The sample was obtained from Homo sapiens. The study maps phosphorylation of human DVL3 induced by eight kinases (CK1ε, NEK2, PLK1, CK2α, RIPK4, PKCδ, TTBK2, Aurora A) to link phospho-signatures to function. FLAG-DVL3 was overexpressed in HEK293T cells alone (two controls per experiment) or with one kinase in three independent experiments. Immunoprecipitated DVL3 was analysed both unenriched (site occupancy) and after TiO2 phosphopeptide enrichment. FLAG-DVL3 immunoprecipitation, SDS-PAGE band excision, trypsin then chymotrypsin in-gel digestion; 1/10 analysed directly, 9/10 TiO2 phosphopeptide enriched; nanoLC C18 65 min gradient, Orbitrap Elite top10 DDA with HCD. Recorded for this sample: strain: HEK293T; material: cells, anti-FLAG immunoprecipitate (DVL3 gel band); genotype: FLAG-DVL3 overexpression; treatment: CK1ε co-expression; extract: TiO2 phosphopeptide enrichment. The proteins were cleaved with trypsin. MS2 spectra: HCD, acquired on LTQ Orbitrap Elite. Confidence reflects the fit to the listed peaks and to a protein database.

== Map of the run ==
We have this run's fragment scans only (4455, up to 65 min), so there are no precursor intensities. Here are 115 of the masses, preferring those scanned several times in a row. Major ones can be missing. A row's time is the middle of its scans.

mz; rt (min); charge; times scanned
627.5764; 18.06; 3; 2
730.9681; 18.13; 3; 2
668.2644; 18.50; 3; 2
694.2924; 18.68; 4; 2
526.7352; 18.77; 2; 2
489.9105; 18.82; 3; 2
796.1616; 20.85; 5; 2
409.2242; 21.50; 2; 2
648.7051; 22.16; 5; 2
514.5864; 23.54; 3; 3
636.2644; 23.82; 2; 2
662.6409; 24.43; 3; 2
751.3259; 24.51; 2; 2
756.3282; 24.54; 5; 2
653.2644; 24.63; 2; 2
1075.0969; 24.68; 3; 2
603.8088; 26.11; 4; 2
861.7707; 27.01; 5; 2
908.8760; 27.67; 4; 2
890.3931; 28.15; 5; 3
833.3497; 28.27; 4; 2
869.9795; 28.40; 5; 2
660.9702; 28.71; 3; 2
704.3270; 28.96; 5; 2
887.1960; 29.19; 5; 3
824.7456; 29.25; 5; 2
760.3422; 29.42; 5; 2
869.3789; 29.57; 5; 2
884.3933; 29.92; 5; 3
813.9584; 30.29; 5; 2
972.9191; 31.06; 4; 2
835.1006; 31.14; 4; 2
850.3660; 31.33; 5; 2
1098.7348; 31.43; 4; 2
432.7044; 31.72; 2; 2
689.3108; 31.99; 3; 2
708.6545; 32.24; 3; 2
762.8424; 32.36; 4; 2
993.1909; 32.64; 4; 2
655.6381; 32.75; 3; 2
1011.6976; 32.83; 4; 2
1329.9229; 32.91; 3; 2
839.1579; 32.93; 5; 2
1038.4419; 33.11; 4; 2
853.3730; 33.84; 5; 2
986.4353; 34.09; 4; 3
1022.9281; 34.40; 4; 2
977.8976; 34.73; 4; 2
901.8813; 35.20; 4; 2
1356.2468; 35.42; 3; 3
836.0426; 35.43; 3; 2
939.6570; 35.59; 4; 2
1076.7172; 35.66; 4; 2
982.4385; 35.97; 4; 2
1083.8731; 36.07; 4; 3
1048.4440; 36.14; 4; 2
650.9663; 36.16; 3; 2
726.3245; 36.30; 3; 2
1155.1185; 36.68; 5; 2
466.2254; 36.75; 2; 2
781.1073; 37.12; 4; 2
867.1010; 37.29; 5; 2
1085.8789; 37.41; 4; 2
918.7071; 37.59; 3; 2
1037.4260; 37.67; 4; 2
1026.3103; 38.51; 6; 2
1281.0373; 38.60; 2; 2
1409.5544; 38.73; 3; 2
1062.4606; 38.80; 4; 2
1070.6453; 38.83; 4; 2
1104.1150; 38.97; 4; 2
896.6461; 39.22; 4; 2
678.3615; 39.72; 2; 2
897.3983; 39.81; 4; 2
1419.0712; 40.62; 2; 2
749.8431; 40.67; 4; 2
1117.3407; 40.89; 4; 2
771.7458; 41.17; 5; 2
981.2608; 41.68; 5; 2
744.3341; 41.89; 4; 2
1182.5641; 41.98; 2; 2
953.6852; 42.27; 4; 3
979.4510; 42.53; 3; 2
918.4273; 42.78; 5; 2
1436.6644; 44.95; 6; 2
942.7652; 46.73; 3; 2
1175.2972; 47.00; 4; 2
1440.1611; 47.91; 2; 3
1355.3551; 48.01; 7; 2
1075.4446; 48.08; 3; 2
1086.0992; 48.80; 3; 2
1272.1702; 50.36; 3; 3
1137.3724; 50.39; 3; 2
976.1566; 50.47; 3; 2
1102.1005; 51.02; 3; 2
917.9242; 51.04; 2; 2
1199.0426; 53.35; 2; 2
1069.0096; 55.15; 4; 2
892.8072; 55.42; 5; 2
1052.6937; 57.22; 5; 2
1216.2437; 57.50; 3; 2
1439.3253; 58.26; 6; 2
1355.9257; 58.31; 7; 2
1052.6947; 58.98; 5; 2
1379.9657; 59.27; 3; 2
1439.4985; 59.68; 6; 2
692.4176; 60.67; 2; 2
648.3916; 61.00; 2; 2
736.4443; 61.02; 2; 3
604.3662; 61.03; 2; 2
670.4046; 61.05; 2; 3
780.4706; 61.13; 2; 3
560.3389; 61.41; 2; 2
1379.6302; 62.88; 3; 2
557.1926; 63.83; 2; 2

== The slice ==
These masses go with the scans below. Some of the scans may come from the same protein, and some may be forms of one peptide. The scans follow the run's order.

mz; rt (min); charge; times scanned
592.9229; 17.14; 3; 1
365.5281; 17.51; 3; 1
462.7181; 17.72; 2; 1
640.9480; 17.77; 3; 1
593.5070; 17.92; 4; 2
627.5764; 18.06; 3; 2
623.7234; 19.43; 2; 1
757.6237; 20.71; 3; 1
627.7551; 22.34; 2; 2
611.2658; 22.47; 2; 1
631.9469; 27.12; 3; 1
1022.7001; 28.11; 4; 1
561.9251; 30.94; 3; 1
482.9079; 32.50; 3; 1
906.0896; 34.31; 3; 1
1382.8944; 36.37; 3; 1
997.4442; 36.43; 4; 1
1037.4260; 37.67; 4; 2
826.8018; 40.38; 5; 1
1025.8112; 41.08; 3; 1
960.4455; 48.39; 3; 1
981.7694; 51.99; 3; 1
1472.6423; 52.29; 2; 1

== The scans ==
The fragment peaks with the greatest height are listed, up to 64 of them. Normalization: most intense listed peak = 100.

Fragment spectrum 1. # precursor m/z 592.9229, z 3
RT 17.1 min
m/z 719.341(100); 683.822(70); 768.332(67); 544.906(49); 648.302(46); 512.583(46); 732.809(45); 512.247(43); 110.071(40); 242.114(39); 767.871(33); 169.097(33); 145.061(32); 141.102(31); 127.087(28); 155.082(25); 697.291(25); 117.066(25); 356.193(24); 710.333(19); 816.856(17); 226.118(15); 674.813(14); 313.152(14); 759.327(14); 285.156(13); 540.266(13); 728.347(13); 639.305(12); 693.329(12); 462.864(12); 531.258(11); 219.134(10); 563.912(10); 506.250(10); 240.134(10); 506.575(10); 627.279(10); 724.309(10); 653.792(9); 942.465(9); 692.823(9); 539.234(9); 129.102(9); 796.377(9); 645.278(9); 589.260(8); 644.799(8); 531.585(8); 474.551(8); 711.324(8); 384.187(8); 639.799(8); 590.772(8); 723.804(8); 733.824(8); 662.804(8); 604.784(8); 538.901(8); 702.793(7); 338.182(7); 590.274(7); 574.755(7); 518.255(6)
Best match: SGPAASEHS(+79.97)HRSHHSL, 0.60 / SGPAASEHSHRS(+79.97)HHSL, 0.35
Annotated peaks under the best match:
y13-H3PO4(2+) 719.341
y12-H3PO4(2+) 683.822
y13(2+) 768.332
y14(3+) 544.906
y11-H3PO4(2+) 648.302
y12(2+) 732.809
Imm-H 110.071
b3 242.114
y14-H3PO4(2+) 767.871
int. PA 169.097
b2 145.061
int. PA-CO 141.102
int. GP-CO 127.087
int. GP 155.082
y11(2+) 697.291
a2 117.066
y3 356.193
y14(2+) 816.856
int. GPA 226.118
b4 313.152
y13-H2O(2+) 759.327
a4 285.156
y9-H3PO4(2+) 540.266
y2 219.134
y15(3+) 563.912
int. PAA 240.134
y12-H2O(2+) 13C 724.309
y8-H3PO4 942.465
y15-H3PO4(2+) 796.377
y9(2+) 589.260
b5 384.187
y12-H2O(2+) 723.804
y10-H3PO4(2+) 604.784
y3-H2O 338.182

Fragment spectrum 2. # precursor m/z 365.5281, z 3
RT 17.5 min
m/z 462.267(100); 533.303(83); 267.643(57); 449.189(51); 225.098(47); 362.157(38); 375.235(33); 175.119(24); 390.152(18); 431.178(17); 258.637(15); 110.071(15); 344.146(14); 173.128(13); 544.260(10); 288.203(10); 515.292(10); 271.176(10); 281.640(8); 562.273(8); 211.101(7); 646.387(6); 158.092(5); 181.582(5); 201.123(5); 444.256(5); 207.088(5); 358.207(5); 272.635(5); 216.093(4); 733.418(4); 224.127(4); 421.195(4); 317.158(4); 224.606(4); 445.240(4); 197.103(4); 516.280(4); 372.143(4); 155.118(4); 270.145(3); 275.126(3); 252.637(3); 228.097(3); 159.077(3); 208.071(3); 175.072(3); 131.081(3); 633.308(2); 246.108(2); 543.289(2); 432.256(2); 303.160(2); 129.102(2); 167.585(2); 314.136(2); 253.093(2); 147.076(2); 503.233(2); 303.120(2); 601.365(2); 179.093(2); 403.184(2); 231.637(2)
Best match: SHHSLASSLR, 0.99
Annotated peaks:
y4 462.267
y5 533.303
b4 449.189
b2 225.098
b3 362.157
y3 375.235
y1 175.119
b4-H2O 431.178
Imm-H 110.071
b3-H2O 344.146
int. SL-CO 173.128
b5-H2O 544.260
y2 288.203
y5-H2O 515.292
y2-NH3 271.176
b5(2+) 281.640
b5 562.273
y6 646.387
y1-NH3 158.092
b3(2+) 181.582
int. SL 201.123
y4-H2O 444.256
b2-H2O 207.088
y3-NH3 358.207
b5-H2O(2+) 272.635
b4-H2O(2+) 216.093
y7 733.418
a4 421.195
b6(2+) 317.158
y4-NH3 445.240
a2 197.103
y5-NH3 516.280
int. HH 275.126
int. ASS-H2O 228.097
int. AS 159.077
int. SS 175.072
int. AS-CO 131.081
b6 633.308
int. ASS 246.108
int. SS-CO 147.076
y4(2+) 231.637

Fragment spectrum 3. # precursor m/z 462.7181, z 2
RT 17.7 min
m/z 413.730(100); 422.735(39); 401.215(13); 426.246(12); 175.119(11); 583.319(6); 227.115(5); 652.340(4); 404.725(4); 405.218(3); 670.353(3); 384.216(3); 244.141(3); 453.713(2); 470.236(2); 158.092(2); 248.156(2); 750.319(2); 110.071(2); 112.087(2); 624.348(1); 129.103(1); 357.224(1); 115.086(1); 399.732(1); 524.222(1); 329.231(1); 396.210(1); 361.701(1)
Best match: SRLS(+79.97)PER, 0.98
Annotated peaks:
p-H3PO4(2+) 413.730
y3 401.215
b4-H3PO4 426.246
y1 175.119
y5-H3PO4 583.319
b2-NH3 227.115
b6-H3PO4 652.340
b2 244.141
p-H2O(2+) 453.713
y4-H3PO4 470.236
y1-NH3 158.092
b6 750.319
Imm-R-NH3 112.087
b3 357.224
b4 524.222
a3 329.231

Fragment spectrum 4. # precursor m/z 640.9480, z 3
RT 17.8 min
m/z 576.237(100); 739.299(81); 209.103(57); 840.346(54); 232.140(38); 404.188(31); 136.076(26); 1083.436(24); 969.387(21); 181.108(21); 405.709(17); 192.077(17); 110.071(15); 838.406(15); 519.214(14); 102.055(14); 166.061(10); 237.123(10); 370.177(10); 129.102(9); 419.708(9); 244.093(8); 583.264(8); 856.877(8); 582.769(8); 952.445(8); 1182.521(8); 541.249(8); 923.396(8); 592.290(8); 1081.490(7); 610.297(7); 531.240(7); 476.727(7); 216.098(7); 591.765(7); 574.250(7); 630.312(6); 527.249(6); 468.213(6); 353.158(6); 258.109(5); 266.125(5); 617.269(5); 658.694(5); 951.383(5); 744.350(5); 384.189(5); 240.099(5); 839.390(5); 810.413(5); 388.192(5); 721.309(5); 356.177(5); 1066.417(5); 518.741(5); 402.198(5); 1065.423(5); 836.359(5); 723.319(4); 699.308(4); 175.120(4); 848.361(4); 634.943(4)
Best match: AHGSKEEVNETYGDGDGR, 0.99
Annotated peaks:
y6 576.237
y7 739.299
b2 209.103
y8 840.346
y2 232.140
y4 404.188
Imm-Y 136.076
y10 1083.436
y9 969.387
a2 181.108
Imm-H 110.071
b8 838.406
y5 519.214
Imm-E 102.055
b7(2+) 370.177
b8(2+) 419.708
int. NE 244.093
b11-NH3(2+) 583.264
y16(2+) 856.877
b11-H2O(2+) 582.769
b9 952.445
b11 1182.521
b10(2+) 541.249
b6-H2O 592.290
b10 1081.490
b6 610.297
b9(2+) 476.727
int. NE-CO 216.098
b11(2+) 591.765
b9-NH3(2+) 468.213
b4 353.158
b3 266.125
y17(3+) 617.269
y9-H2O 951.383
a8 810.413
y10-NH3 1066.417
int. GSKE 402.198
y10-H2O 1065.423
b16-H2O(2+) 836.359
y1 175.120
y16-NH3(2+) 848.361
p-H2O(3+) 634.943

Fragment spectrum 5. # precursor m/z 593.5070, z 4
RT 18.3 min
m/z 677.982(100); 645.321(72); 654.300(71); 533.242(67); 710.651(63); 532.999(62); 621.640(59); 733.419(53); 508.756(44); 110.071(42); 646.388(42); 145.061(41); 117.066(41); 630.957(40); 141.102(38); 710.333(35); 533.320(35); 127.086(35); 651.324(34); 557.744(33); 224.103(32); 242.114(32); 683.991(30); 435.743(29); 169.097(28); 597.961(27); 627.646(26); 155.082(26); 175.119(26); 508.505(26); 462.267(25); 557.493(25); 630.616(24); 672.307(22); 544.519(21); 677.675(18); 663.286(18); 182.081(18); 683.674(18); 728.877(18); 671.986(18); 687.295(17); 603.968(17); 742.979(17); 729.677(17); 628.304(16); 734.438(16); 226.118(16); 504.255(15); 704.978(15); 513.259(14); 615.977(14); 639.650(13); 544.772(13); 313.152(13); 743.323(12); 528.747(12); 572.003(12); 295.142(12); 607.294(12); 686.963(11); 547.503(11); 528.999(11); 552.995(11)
Best match: SGPAAS(+79.97)EHS(+79.97)HRSHHSLASSLR, 0.50 / SGPAAS(+79.97)EHSHRS(+79.97)HHSLASSLR, 0.35 / SGPAASEHS(+79.97)HRS(+79.97)HHSLASSLR, 0.10
Annotated peaks under the best match:
y7 733.419
Imm-H 110.071
y6 646.388
b2 145.061
a2 117.066
y19(4+) 13C 557.744
b3-H2O 224.103
b3 242.114
y8(2+) 435.743
y1 175.119
y4 462.267
y19(4+) 557.493
y16(3+) 663.286
y13-H3PO4(2+) 728.877
y17(3+) 13C 687.295
y19(3+) 742.979
int. GPA 226.118
b4 313.152
b4-H2O 295.142
y17(3+) 686.963

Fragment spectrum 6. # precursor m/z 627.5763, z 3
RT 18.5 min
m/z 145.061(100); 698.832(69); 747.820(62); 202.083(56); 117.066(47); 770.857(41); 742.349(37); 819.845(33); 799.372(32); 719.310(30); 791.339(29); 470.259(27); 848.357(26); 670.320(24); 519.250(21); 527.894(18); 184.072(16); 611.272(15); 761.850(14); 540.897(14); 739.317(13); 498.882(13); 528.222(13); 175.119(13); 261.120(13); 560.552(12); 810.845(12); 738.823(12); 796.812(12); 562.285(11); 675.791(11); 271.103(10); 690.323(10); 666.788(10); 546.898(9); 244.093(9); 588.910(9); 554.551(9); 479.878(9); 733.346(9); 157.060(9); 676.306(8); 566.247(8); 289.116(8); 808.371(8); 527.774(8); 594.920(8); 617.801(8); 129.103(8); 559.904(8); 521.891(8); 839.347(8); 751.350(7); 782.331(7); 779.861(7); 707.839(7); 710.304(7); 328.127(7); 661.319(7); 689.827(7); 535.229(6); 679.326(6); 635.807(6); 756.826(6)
Best match: SGGSGSES(+79.97)DHTTRS(+79.97)SLR, 0.30 / SGGSGSES(+79.97)DHTTRSS(+79.97)LR, 0.25 / SGGSGSES(+79.97)DHTT(+79.97)RSSLR, 0.20 / SGGSGSES(+79.97)DHT(+79.97)TRSSLR, 0.15
Annotated peaks under the best match:
b2 145.061
y13-H3PO4(2+) 747.820
b3 202.083
a2 117.066
y15-H3PO4(2+) 819.845
y12-H3PO4(2+) 719.310
y14-H3PO4(2+) 791.339
y8-H3PO4(2+) 470.259
y16-H3PO4(2+) 848.357
y8(2+) 519.250
b3-H2O 184.072
y10-H3PO4(2+) 611.272
y1 175.119
a4 261.120
y14(3+) 560.552
y13(2+) 796.812
y11-H3PO4(2+) 675.791
b4-H2O 271.103
b4 289.116
y9-H3PO4(2+) 527.774
p-H3PO4(3+) 594.920
b5-H2O 328.127

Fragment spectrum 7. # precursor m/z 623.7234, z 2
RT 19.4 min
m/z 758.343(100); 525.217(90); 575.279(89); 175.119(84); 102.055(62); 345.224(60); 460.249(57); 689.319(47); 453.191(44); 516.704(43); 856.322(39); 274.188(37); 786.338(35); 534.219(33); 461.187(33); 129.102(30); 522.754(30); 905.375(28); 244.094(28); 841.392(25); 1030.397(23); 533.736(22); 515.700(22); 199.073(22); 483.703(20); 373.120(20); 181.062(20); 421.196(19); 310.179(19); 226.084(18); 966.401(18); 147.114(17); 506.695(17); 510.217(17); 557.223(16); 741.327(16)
Best match: ENM(+15.99)S(+79.97)NDDAVR, 0.99
Annotated peaks:
y7-H3PO4 758.343
y5 575.279
y1 175.119
a1 102.055
y3 345.224
y4 460.249
y6 689.319
y8-H3PO4(2+) 453.191
y7 856.322
y2 274.188
y8-H3PO4 905.375
b2 244.094
b3-H2O 373.120
b2-H2O 226.084
y9-H3PO4(2+) 510.217

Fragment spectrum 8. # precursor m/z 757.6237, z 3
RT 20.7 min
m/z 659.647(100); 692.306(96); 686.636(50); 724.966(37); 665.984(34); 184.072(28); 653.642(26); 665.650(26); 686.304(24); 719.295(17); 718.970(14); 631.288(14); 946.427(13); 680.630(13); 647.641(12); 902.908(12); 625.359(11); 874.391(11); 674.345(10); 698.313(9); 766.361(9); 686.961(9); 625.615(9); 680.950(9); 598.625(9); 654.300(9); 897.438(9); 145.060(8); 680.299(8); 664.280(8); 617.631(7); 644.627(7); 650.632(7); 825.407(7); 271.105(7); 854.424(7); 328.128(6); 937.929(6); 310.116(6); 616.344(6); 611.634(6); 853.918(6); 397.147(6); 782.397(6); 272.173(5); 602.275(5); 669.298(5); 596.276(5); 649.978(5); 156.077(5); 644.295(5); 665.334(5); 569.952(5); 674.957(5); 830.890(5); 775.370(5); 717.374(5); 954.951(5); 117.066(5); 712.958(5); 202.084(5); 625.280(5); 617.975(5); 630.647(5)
Best match: S(+79.97)GGSGSES(+79.97)DHTTRSS(+79.97)LRGPR, 0.10 / S(+79.97)GGSGSES(+79.97)DHTTRS(+79.97)SLRGPR, 0.10 / S(+79.97)GGSGSESDHTTRS(+79.97)S(+79.97)LRGPR, 0.10
Annotated peaks under the best match:
p-H3PO4(3+) 724.966
b3-H3PO4 184.072
y17-H3PO4(2+) 946.427
y16-H3PO4(2+) 902.908
y11-H3PO4(2+) 625.359
y15-H3PO4(2+) 874.391
y11(2+) 674.345
y13-H3PO4(2+) 766.361
b4-H3PO4 271.105
b5-H3PO4 328.128
y2 272.173
y11-H2O(2+) 665.334
y14-H3PO4(2+) 830.890

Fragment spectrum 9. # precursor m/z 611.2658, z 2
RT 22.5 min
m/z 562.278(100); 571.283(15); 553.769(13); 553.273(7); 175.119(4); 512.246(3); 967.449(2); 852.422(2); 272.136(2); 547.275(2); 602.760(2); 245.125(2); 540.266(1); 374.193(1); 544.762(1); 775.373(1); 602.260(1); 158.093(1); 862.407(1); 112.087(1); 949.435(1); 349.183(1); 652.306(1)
Best match: RDSLGT(+79.97)YSSR, 0.55 / RDS(+79.97)LGTYSSR, 0.40
Annotated peaks under the best match:
p-H3PO4(2+) 562.278
y1 175.119
y4 512.246
y9-H3PO4 967.449
y8-H3PO4 852.422
b2 272.136
p-NH3(2+) 602.760
y2-NH3 245.125
b7-H3PO4 775.373
p-H2O(2+) 602.260
y1-NH3 158.093
b8-H3PO4 862.407
Imm-R-NH3 112.087
b9-H3PO4 949.435
y3 349.183
y6-H3PO4 652.306

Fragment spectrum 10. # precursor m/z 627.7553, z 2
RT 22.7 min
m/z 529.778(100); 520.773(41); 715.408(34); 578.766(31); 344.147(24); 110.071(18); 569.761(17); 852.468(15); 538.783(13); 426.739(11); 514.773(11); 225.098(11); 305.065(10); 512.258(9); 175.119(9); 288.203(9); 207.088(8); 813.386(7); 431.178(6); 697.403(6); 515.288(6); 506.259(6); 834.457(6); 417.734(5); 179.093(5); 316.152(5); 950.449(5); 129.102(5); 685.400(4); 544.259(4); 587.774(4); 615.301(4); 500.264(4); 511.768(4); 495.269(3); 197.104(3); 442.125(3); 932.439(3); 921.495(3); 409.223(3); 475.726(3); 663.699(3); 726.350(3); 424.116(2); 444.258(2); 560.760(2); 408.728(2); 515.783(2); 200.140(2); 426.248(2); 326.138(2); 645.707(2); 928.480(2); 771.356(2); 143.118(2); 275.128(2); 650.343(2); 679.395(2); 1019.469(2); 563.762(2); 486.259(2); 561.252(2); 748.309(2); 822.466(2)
Best match: S(+79.97)HHSLASS(+79.97)LR, 0.50 / S(+79.97)HHSLAS(+79.97)SLR, 0.45
Annotated peaks under the best match:
y7-H3PO4 715.408
p-H3PO4(2+) 578.766
b3-H3PO4 344.147
Imm-H 110.071
y8-H3PO4 852.468
y8-H3PO4(2+) 426.739
int. HS 225.098
b2 305.065
y1 175.119
y2 288.203
b2-H3PO4 207.088
y7 813.386
b4-H3PO4 431.178
y5-H3PO4 515.288
y8 950.449
y9(2+) 544.259
b6-H3PO4 615.301
y9-H3PO4(2+) 495.269
int. HS-CO 197.104
b3 442.125
y8-H2O 932.439
int. HSLA 409.223
y8(2+) 475.726
y6 726.350
b3-H2O 424.116
y4-H3PO4 444.258
int. HH 275.128

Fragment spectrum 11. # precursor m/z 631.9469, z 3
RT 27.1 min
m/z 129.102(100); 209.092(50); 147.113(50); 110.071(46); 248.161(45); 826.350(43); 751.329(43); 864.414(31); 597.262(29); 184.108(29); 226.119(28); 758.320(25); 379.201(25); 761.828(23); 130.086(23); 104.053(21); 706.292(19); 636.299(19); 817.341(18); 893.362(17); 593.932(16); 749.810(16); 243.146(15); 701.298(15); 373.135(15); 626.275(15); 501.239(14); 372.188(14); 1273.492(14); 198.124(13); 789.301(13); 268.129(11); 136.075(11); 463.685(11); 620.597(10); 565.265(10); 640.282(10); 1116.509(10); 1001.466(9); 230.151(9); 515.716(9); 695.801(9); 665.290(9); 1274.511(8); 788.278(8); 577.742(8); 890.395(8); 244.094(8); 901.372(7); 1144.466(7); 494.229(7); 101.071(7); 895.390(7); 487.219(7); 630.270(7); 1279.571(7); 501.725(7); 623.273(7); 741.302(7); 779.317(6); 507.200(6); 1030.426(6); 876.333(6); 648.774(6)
Best match: NKEDQYDHLDAADMTK, 0.99
Annotated peaks:
y1-H2O 129.102
y1 147.113
Imm-H 110.071
y2 248.161
y14(2+) 826.350
y7 751.329
y8 864.414
b5-H2O 597.262
b2-NH3 226.119
b13(2+) 758.320
y3 379.201
y13(2+) 761.828
y1-NH3 130.086
Imm-M 104.053
y6 636.299
y14-H2O(2+) 817.341
b7 893.362
y15(3+) 593.932
b13-NH3(2+) 749.810
b2 243.146
int. EDQ 373.135
p-NH3(3+) 626.275
y9(2+) 501.239
b3 372.188
Imm-Y 136.075
y5 565.265
y11(2+) 640.282
y10 1116.509
y9 1001.466
y2-H2O 230.151
b8(2+) 515.716
y12-NH3(2+) 695.801
b11(2+) 665.290
y15(2+) 890.395
int. DQ 244.094
y4 494.229
Imm-Q 101.071
b4 487.219
y11 1279.571
b8-NH3(2+) 507.200
b8 1030.426
b7-NH3 876.333

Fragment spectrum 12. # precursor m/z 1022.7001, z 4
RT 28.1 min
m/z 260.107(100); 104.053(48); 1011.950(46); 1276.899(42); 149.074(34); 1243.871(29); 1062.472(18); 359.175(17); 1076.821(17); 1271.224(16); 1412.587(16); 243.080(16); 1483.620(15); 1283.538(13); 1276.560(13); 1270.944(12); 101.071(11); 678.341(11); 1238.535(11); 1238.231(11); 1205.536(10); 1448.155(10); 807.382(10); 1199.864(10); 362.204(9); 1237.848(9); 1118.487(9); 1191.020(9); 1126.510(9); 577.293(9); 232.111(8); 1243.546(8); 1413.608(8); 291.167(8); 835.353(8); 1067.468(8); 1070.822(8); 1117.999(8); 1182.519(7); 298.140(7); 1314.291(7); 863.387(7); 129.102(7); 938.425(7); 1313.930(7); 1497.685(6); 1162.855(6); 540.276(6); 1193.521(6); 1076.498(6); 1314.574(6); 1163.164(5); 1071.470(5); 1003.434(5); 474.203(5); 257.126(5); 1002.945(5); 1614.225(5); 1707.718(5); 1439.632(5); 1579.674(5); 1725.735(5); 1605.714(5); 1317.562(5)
Best match: MQVDQEEPHVEEQQQQTPAENKAESEEMETSQAGSK isolated at M+1, 0.90
Annotated peaks:
b2 260.107
Imm-M 104.053
y19(2+) 1011.950
y34(3+) 13C 1276.899
y33(3+) 13C 1243.871
y20(2+) 1062.472
b3 359.175
y13 1412.587
b2-NH3 243.080
y14 1483.620
y12 1283.538
y34(3+) 1276.560
Imm-Q 101.071
y7 678.341
b21(2+) 1238.535
y8 807.382
y4 362.204
y21(2+) 1126.510
y6 577.293
a2 232.111
y33(3+) 1243.546
y3 291.167
y10 1067.468
y21-NH3(2+) 1117.999
int. PAE 298.140
y16(2+) 863.387
y1-H2O 129.102
y9 938.425
int. PAENK 540.276
b10 1193.521
y29(3+) 1076.498
y19-NH3(2+) 1003.434
b4 474.203
int. QQ 257.126
y19-H2O(2+) 1002.945
y29(2+) 1614.225
b14 1707.718
b13 1579.674
y29-NH3(2+) 1605.714

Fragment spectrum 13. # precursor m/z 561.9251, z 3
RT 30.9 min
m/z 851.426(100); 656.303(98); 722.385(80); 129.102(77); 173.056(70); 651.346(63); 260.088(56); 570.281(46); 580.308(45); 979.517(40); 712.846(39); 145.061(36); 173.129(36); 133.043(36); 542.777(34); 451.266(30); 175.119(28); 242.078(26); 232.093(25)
Best match: DGSLGDC(+57.02)KEAAEIYR, 0.99
Annotated peaks:
y7 851.426
y11(2+) 656.303
y6 722.385
b2 173.056
y5 651.346
b3 260.088
y9(2+) 570.281
y4 580.308
y8 979.517
y12(2+) 712.846
a2 145.061
Imm-C(cam) 133.043
y3 451.266
y1 175.119
b3-H2O 242.078
a3 232.093

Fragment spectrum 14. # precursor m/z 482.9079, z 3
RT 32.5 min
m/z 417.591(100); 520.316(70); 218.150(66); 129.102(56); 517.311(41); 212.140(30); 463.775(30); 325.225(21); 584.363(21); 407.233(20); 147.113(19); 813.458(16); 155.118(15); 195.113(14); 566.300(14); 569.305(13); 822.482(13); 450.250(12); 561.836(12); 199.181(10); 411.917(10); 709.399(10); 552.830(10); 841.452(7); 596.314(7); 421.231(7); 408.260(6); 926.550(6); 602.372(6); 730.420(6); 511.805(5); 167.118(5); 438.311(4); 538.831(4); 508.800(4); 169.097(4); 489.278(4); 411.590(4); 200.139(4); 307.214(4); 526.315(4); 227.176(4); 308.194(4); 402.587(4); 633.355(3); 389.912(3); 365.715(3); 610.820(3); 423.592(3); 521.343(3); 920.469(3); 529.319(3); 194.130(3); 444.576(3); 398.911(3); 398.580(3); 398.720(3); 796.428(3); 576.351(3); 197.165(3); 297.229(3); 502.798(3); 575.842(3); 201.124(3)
Best match: T(+79.97)KLIT(+79.97)QLRDAK, 0.99
Annotated peaks:
y9-H3PO4(2+) 520.316
y2 218.150
y1-H2O 129.102
b2-H3PO4 212.140
y8-H3PO4(2+) 463.775
b3-H3PO4 325.225
y7-H3PO4(2+) 407.233
y1 147.113
y7-H3PO4 813.458
b9-H3PO4(2+) 566.300
y9(2+) 569.305
p-H3PO4(3+) 450.250
int. LI-CO 199.181
y8-H3PO4 926.550
y6 730.420
b4-H3PO4 438.311
y4 489.278
y2-H2O 200.139
int. LI 227.176
y10(2+) 633.355
y6(2+) 365.715
y2-NH3 201.124

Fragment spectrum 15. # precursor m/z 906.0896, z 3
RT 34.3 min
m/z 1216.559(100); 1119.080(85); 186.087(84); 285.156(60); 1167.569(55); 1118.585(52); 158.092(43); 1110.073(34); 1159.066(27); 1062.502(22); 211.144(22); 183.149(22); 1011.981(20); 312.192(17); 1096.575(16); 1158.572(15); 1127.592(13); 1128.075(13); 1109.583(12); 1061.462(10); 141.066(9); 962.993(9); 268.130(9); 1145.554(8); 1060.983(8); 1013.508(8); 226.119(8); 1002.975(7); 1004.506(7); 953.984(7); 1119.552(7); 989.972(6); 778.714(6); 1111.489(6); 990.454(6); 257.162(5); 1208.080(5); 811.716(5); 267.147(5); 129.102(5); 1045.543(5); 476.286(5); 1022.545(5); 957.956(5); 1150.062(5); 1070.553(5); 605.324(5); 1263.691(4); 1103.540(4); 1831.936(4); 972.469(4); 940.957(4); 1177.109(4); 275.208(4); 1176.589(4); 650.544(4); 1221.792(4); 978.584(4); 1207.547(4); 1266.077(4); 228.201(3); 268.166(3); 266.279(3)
Best match: NAVPITPTLNREQLS(+79.97)TS(+79.97)EENSKK, 0.25 / NAVPITPTLNREQLS(+79.97)T(+79.97)SEENSKK, 0.20 / NAVPITPTLNREQLST(+79.97)S(+79.97)EENSKK, 0.15 / NAVPITPT(+79.97)LNREQLS(+79.97)TSEENSKK, 0.10
Annotated peaks under the best match:
y20(2+) 1216.559
b2 186.087
b3 285.156
y20-H3PO4(2+) 1167.569
a2 158.092
y18-H3PO4(2+) 1062.502
int. PI 211.144
int. PI-CO 183.149
y17-H3PO4(2+) 1011.981
int. PIT 312.192
b3-NH3 268.130
y18(2+) 1111.489
a3 257.162
b3-H2O 267.147
y1-H2O 129.102
y4 476.286
y5 605.324
y2 275.208
y20-H2O(2+) 1207.547
int. AVP 268.166

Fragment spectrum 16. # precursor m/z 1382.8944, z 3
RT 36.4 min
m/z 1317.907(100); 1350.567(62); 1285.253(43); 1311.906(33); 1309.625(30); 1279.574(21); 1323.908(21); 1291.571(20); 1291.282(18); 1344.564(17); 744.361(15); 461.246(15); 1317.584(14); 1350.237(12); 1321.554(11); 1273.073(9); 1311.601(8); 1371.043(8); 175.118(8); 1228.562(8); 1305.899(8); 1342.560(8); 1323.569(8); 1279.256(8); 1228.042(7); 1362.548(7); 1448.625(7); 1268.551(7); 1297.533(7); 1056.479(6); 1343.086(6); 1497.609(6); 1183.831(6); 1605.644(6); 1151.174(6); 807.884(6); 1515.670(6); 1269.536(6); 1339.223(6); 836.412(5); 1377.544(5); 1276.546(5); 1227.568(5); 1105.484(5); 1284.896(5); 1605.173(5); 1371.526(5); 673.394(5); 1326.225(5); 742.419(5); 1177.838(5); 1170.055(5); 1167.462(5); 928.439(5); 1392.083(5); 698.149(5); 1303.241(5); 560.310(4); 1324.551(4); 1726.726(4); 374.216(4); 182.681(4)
Best match: TGGIGDSRPPSFHPHAGGGS(+79.97)QENLDNDTET(+79.97)DS(+79.97)LVSAQR, 0.50 / TGGIGDSRPPSFHPHAGGGS(+79.97)QENLDNDT(+79.97)ETDS(+79.97)LVSAQR, 0.35
Annotated peaks under the best match:
b13 1309.625
b8 744.361
y4 461.246
p-H3PO4(3+) 1350.237
y1 175.118
y11-H3PO4 1268.551
b22-H3PO4(2+) 1056.479
y13-H3PO4 1497.609
b16(2+) 807.884
b17(2+) 836.412
b25(2+) 1276.546
b25-H3PO4(2+) 1227.568
b22(2+) 1105.484
b31-H3PO4(2+) 1605.173
y6 673.394
y7-H3PO4 742.419
b24-H3PO4(2+) 1170.055
y5 560.310
b26-H2O(2+) 1324.551
y3 374.216

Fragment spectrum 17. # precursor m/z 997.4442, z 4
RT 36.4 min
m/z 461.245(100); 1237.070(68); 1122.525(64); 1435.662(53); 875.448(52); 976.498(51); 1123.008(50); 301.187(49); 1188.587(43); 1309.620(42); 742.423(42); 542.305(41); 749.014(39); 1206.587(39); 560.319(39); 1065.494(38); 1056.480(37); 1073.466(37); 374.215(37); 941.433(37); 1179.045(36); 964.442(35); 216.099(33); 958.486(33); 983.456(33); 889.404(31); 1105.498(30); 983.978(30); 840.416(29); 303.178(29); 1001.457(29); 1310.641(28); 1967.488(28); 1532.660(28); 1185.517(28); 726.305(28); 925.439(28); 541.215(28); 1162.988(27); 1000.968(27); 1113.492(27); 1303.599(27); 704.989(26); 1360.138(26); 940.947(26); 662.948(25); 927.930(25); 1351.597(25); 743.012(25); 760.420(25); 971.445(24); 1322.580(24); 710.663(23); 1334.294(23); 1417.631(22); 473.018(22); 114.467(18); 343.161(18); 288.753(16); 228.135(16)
Best match: TGGIGDSRPPSFHPHAGGGSQENLDNDTETDS(+79.97)LVSAQR, 0.60 / TGGIGDSRPPSFHPHAGGGSQENLDNDTET(+79.97)DSLVSAQR, 0.15 / TGGIGDSRPPSFHPHAGGGSQENLDNDTETDSLVS(+79.97)AQR, 0.05
Annotated peaks under the best match:
y4 461.245
b23(2+) 1122.525
y11-H3PO4 1188.587
b13 1309.620
y7-H3PO4 742.423
y5-H2O 542.305
y5 560.319
b22(2+) 1065.494
y9 1056.480
y3 374.215
b24(2+) 1179.045
b3 216.099
y9-H3PO4 958.486
y2 303.178
y14-H3PO4 1532.660
y10 1185.517
b21(2+) 1000.968
b23-H2O(2+) 1113.492
y12-H3PO4 1303.599
b20-H2O(2+) 927.930
b22(3+) 710.663
y13-H3PO4 1417.631
int. NLD 343.161
int. NL 228.135

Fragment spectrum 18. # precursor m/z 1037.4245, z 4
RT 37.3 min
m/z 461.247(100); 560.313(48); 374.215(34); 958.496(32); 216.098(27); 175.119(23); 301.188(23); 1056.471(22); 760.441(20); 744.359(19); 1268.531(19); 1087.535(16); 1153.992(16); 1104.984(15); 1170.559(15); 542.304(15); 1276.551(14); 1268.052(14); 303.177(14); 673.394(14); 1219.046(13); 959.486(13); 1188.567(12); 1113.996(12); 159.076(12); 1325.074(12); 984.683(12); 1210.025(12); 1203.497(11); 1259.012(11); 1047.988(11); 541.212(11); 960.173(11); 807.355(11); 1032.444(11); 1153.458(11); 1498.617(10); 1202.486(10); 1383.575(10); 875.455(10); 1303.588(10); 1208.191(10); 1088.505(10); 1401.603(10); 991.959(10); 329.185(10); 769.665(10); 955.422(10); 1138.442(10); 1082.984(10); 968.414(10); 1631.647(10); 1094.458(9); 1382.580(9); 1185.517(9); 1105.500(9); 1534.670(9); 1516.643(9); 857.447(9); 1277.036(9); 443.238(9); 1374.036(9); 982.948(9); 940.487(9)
Best match: TGGIGDSRPPS(+79.97)FHPHAGGGS(+79.97)QENLDNDTET(+79.97)DSLVSAQR, 0.20 / TGGIGDSRPPS(+79.97)FHPHAGGGS(+79.97)QENLDNDTETDS(+79.97)LVSAQR, 0.15 / TGGIGDSRPPS(+79.97)FHPHAGGGSQENLDNDT(+79.97)ET(+79.97)DSLVSAQR, 0.10 / TGGIGDSRPPSFHPHAGGGS(+79.97)QENLDNDT(+79.97)ET(+79.97)DSLVSAQR, 0.05
Annotated peaks under the best match:
y4 461.247
y5 560.313
y3 374.215
y9-H3PO4 958.496
b3 216.098
y1 175.119
a4 301.188
y9 1056.471
y7 760.441
b8 744.359
y11-H2O 1268.531
y10-H3PO4 1087.535
y5-H2O 542.304
y2 303.177
y6 673.394
y11-H3PO4 1188.567
b2 159.076
b24-H3PO4(2+) 1210.025
b24(2+) 1259.012
y13-NH3 1498.617
b23(2+) 1202.486
y12-H2O 1383.575
y8 875.455
y12 1401.603
b4 329.185
y10 1185.517
y8-H2O 857.447
y4-H2O 443.238

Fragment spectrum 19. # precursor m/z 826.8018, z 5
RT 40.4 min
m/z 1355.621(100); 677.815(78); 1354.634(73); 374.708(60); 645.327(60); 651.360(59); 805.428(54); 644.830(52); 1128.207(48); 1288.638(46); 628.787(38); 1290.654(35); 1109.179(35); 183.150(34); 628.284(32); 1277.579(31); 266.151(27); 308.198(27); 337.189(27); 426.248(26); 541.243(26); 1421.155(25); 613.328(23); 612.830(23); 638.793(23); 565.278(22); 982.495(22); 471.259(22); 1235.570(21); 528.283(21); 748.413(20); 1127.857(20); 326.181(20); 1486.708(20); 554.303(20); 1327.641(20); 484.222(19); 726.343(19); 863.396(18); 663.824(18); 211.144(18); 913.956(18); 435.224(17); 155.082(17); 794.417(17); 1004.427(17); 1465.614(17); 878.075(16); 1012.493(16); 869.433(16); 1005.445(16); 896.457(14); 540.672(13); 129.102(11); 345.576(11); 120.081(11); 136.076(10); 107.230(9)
Best match: SHHTHPSYGPPGVPPLY(+79.97)GPPMLMMPPPPAAMGPPGAPPGR isolated at M+2, 0.60
Annotated peaks:
b13(2+) 677.815
b13 1354.634
y8(2+) 374.708
y7 651.360
y9 805.428
b12(2+) 13C 628.787
b12(2+) 628.284
int. PPA 266.151
int. PPL 308.198
int. PPAA 337.189
y4 426.248
int. PPPAAM 565.278
y8 748.413
y7(2+) 326.181
y6 554.303
b14(2+) 726.343
b9 1004.427
Imm-Y 136.076

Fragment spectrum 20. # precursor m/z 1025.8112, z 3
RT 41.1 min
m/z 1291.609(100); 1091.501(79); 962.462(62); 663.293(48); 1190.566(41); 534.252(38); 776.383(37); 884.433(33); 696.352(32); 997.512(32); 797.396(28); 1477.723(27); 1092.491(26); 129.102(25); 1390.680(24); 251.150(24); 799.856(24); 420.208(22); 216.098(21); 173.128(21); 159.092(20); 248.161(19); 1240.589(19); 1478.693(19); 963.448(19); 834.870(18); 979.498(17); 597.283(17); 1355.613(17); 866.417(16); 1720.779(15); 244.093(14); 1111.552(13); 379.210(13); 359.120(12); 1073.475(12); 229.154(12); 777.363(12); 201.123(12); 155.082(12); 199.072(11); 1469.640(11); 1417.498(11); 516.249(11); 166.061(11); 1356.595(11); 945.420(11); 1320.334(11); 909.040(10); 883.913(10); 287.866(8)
Best match: IHQAM(+15.99)VTSLNEDNESVTVEWIENGDTK, 0.99
Annotated peaks:
y11 1291.609
y9 1091.501
y8 962.462
y6 663.293
y10 1190.566
y5 534.252
y7 776.383
b8 884.433
b6 696.352
b9 997.512
b7 797.396
y13 1477.723
y1-H2O 129.102
y12 1390.680
b2 251.150
b14(2+) 799.856
y4 420.208
int. NE-CO 216.098
int. VT-CO 173.128
Imm-W 159.092
y2 248.161
b11 1240.589
b15-NH3(2+) 834.870
b9-H2O 979.498
b5 597.283
b12 1355.613
b8-H2O 866.417
y15 1720.779
int. NE 244.093
b10 1111.552
b3 379.210
int. NED 359.120
y9-H2O 1073.475
int. VT 201.123
b13 1469.640
y5-H2O 516.249
y8-NH3 945.420
b16-H2O(2+) 883.913

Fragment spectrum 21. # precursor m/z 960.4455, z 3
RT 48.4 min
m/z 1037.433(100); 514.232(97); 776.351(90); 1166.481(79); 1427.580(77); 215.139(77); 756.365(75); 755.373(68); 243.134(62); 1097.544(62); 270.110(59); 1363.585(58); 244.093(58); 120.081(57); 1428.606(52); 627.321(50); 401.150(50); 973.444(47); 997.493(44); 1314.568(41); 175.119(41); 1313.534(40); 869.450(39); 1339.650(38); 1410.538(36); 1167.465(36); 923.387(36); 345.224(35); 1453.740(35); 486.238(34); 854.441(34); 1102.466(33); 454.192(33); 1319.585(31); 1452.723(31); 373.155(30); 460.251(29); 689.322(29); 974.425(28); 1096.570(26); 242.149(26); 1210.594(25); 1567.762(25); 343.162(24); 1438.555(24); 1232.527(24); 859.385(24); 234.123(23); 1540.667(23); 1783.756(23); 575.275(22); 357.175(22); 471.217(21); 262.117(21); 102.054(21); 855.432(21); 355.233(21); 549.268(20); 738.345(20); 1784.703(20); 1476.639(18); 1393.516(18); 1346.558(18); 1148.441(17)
Compared with scan 7, this peptide measures about 1632.88 Da heavier. The peaks in common include that scan's y1, y3, y4, y5 and y6.
Best match: IEPGDMLLQVNEINFENM(+15.99)SNDDAVR, 0.99
Annotated peaks:
y9 1037.433
int. PGDML 514.232
y7 776.351
y10 1166.481
y12 1427.580
a2 215.139
b7 756.365
b2 243.134
int. PGD 270.110
y12-CH4SO 1363.585
int. NE 244.093
Imm-F 120.081
int. PGDM 401.150
b9 997.493
y1 175.119
y11 1313.534
b8 869.450
b12 1339.650
y12-NH3 1410.538
y8 923.387
y3 345.224
b13 1452.723
y4 460.251
y6 689.322
b10 1096.570
int. LQ 242.149
b11 1210.594
int. VNE 343.162
y8-CH4SO 859.385
int. NF-CO 234.123
y13 1540.667
y15 1783.756
y5 575.275
int. NEI 357.175
int. QVNE 471.217
int. NF 262.117
Imm-E 102.054
int. LLQ 355.233
b7-H2O 738.345

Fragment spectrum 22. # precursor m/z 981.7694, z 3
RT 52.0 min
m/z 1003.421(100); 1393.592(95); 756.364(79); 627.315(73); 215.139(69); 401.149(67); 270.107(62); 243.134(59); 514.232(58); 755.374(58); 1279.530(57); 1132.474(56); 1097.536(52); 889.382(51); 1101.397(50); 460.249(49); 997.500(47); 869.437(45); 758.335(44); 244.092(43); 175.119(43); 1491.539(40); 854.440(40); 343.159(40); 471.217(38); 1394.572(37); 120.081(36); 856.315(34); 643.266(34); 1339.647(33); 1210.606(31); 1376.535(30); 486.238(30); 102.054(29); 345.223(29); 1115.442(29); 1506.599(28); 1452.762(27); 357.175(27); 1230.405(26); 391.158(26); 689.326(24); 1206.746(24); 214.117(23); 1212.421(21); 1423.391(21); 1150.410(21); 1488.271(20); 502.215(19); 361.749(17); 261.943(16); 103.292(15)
Relative to scan 21, the neutral mass is about 63.97 Da heavier. The peaks in common include scan 21's b8, b9, b11, b12, y1, y3, y4 and y6. Moved by the same mass: that scan's y9 to 1101.397, y12 to 1491.539.
Best match: IEPGDMLLQVNEINFENMS(+79.97)NDDAVR, 0.99
Annotated peaks:
y9-H3PO4 1003.421
y12-H3PO4 1393.592
b7 756.364
int. PGDMLL 627.315
a2 215.139
int. PGDM 401.149
int. PGD 270.107
b2 243.134
int. PGDML 514.232
y11-H3PO4 1279.530
y10-H3PO4 1132.474
y8-H3PO4 889.382
y9 1101.397
y4 460.249
b9 997.500
b8 869.437
y7-H3PO4 758.335
int. NE 244.092
y1 175.119
y12 1491.539
int. VNE 343.159
int. QVNE 471.217
Imm-F 120.081
y7 856.315
b6 643.266
b12 1339.647
b11 1210.606
Imm-E 102.054
y3 345.223
int. NEI 357.175
int. NFE 391.158
y6 689.326
int. VN 214.117
y10-H2O 1212.421
y9-H3PO4(2+) 502.215

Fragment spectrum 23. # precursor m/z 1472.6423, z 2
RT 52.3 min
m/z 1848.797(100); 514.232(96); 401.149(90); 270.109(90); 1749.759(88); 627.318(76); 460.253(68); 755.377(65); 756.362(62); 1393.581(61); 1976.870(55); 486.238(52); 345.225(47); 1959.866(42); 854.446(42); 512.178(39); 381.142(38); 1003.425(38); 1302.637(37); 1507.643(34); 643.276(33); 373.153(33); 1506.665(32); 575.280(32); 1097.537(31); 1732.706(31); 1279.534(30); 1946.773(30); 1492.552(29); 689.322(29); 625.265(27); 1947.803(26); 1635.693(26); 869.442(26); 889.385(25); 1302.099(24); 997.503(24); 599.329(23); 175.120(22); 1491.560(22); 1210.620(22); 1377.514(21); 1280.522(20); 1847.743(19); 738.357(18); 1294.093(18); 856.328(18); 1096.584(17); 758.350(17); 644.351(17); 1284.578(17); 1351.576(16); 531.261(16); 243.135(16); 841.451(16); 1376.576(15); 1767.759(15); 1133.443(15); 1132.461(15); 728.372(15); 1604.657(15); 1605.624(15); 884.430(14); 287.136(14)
Best match: IEPGDMLLQVNEINFENMS(+79.97)NDDAVR isolated at M+1, 0.99
Annotated peaks:
y16-H3PO4 1848.797
int. PGDML 514.232
int. PGDM 401.149
int. PGD 270.109
y15-H3PO4 1749.759
int. PGDMLL 627.318
y4 460.253
b7 756.362
y12-H3PO4 1393.581
y17-H3PO4 1976.870
y3 345.225
y9-H3PO4 1003.425
b6 643.276
y13-H3PO4 1506.665
y5 575.280
y11-H3PO4 1279.534
y16 1946.773
y12 13C 1492.552
y6 689.322
b6-H2O 625.265
y14-H3PO4 1635.693
b8 869.442
y8-H3PO4 889.385
y23-H3PO4(2+) 1302.099
b9 997.503
y1 175.120
y12 1491.560
b11 1210.620
y11 1377.514
y15 1847.743
b7-H2O 738.357
y7 856.328
b10 1096.584
y7-H3PO4 758.350
b2 243.135
a8 841.451
y10-H3PO4 1132.461
a7 728.372
y13 1604.657

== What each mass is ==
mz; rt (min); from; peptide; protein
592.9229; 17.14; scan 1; SGPAASEHS(+79.97)HRSHHSL (site uncertain); DVL3
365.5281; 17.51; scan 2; SHHSLASSLR; DVL3
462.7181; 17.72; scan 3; SRLS(+79.97)PER; ELAC2
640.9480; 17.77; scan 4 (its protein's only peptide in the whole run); AHGSKEEVNETYGDGDGR; AGAP3 (rests on one peptide)
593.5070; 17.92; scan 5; SGPAAS(+79.97)EHS(+79.97)HRSHHSLASSLR (site uncertain); DVL3
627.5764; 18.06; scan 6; SGGSGSES(+79.97)DHTTRS(+79.97)SLR (site uncertain); DVL3
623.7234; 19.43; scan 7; ENM(+15.99)S(+79.97)NDDAVR; DVL3 (or a close relative)
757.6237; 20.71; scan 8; S(+79.97)GGSGSES(+79.97)DHTTRSS(+79.97)LRGPR (only a guess); DVL3, if the peptide is right
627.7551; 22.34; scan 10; S(+79.97)HHSLASS(+79.97)LR (site uncertain); DVL3
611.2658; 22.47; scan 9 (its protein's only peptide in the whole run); RDSLGT(+79.97)YSSR (site uncertain); TNKS1BP1 (rests on one peptide)
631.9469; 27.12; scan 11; NKEDQYDHLDAADMTK; HSPA4
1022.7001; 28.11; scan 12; MQVDQEEPHVEEQQQQTPAENKAESEEMETSQAGSK isolated at M+1; HSPA4
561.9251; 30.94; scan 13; DGSLGDC(+57.02)KEAAEIYR; NAA15
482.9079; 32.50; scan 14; T(+79.97)KLIT(+79.97)QLRDAK; GOLGA4
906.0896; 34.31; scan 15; NAVPITPTLNREQLS(+79.97)TS(+79.97)EENSKK (only a guess); CSN1S2 of Bos taurus, a contaminant, if the peptide is right
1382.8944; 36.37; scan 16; TGGIGDSRPPSFHPHAGGGS(+79.97)QENLDNDTET(+79.97)DS(+79.97)LVSAQR (site uncertain); DVL3
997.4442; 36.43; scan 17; TGGIGDSRPPSFHPHAGGGSQENLDNDTETDS(+79.97)LVSAQR (site uncertain); DVL3
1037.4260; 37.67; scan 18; TGGIGDSRPPS(+79.97)FHPHAGGGS(+79.97)QENLDNDTET(+79.97)DSLVSAQR (only a guess); DVL3, if the peptide is right
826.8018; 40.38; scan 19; SHHTHPSYGPPGVPPLY(+79.97)GPPMLMMPPPPAAMGPPGAPPGR isolated at M+2 (uncertain); DVL3, if the peptide is right
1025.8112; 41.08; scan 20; IHQAM(+15.99)VTSLNEDNESVTVEWIENGDTK; KIF2A
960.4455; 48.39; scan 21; IEPGDMLLQVNEINFENM(+15.99)SNDDAVR; DVL3
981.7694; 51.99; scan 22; IEPGDMLLQVNEINFENMS(+79.97)NDDAVR; DVL3
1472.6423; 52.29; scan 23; IEPGDMLLQVNEINFENMS(+79.97)NDDAVR isolated at M+1; DVL3

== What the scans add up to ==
- Scans 1, 2, 5, 6, 7, 10, 16, 17, 21, 22 and 23: 7 peptides of Segment polarity protein dishevelled homolog DVL-3 (DVL3, Q92997). These scans cover residues 106-143, 293-317, 598-614 and 625-645 of its 716 residues. 1 of the peptides could also come from a close relative. Scans 8, 18 and 19 may belong here too.
- Scans 11 and 12: 2 peptides of Heat shock 70 kDa protein 4 (HSPA4, P34932). These scans cover residues 522-557 and 718-733 of its 840 residues.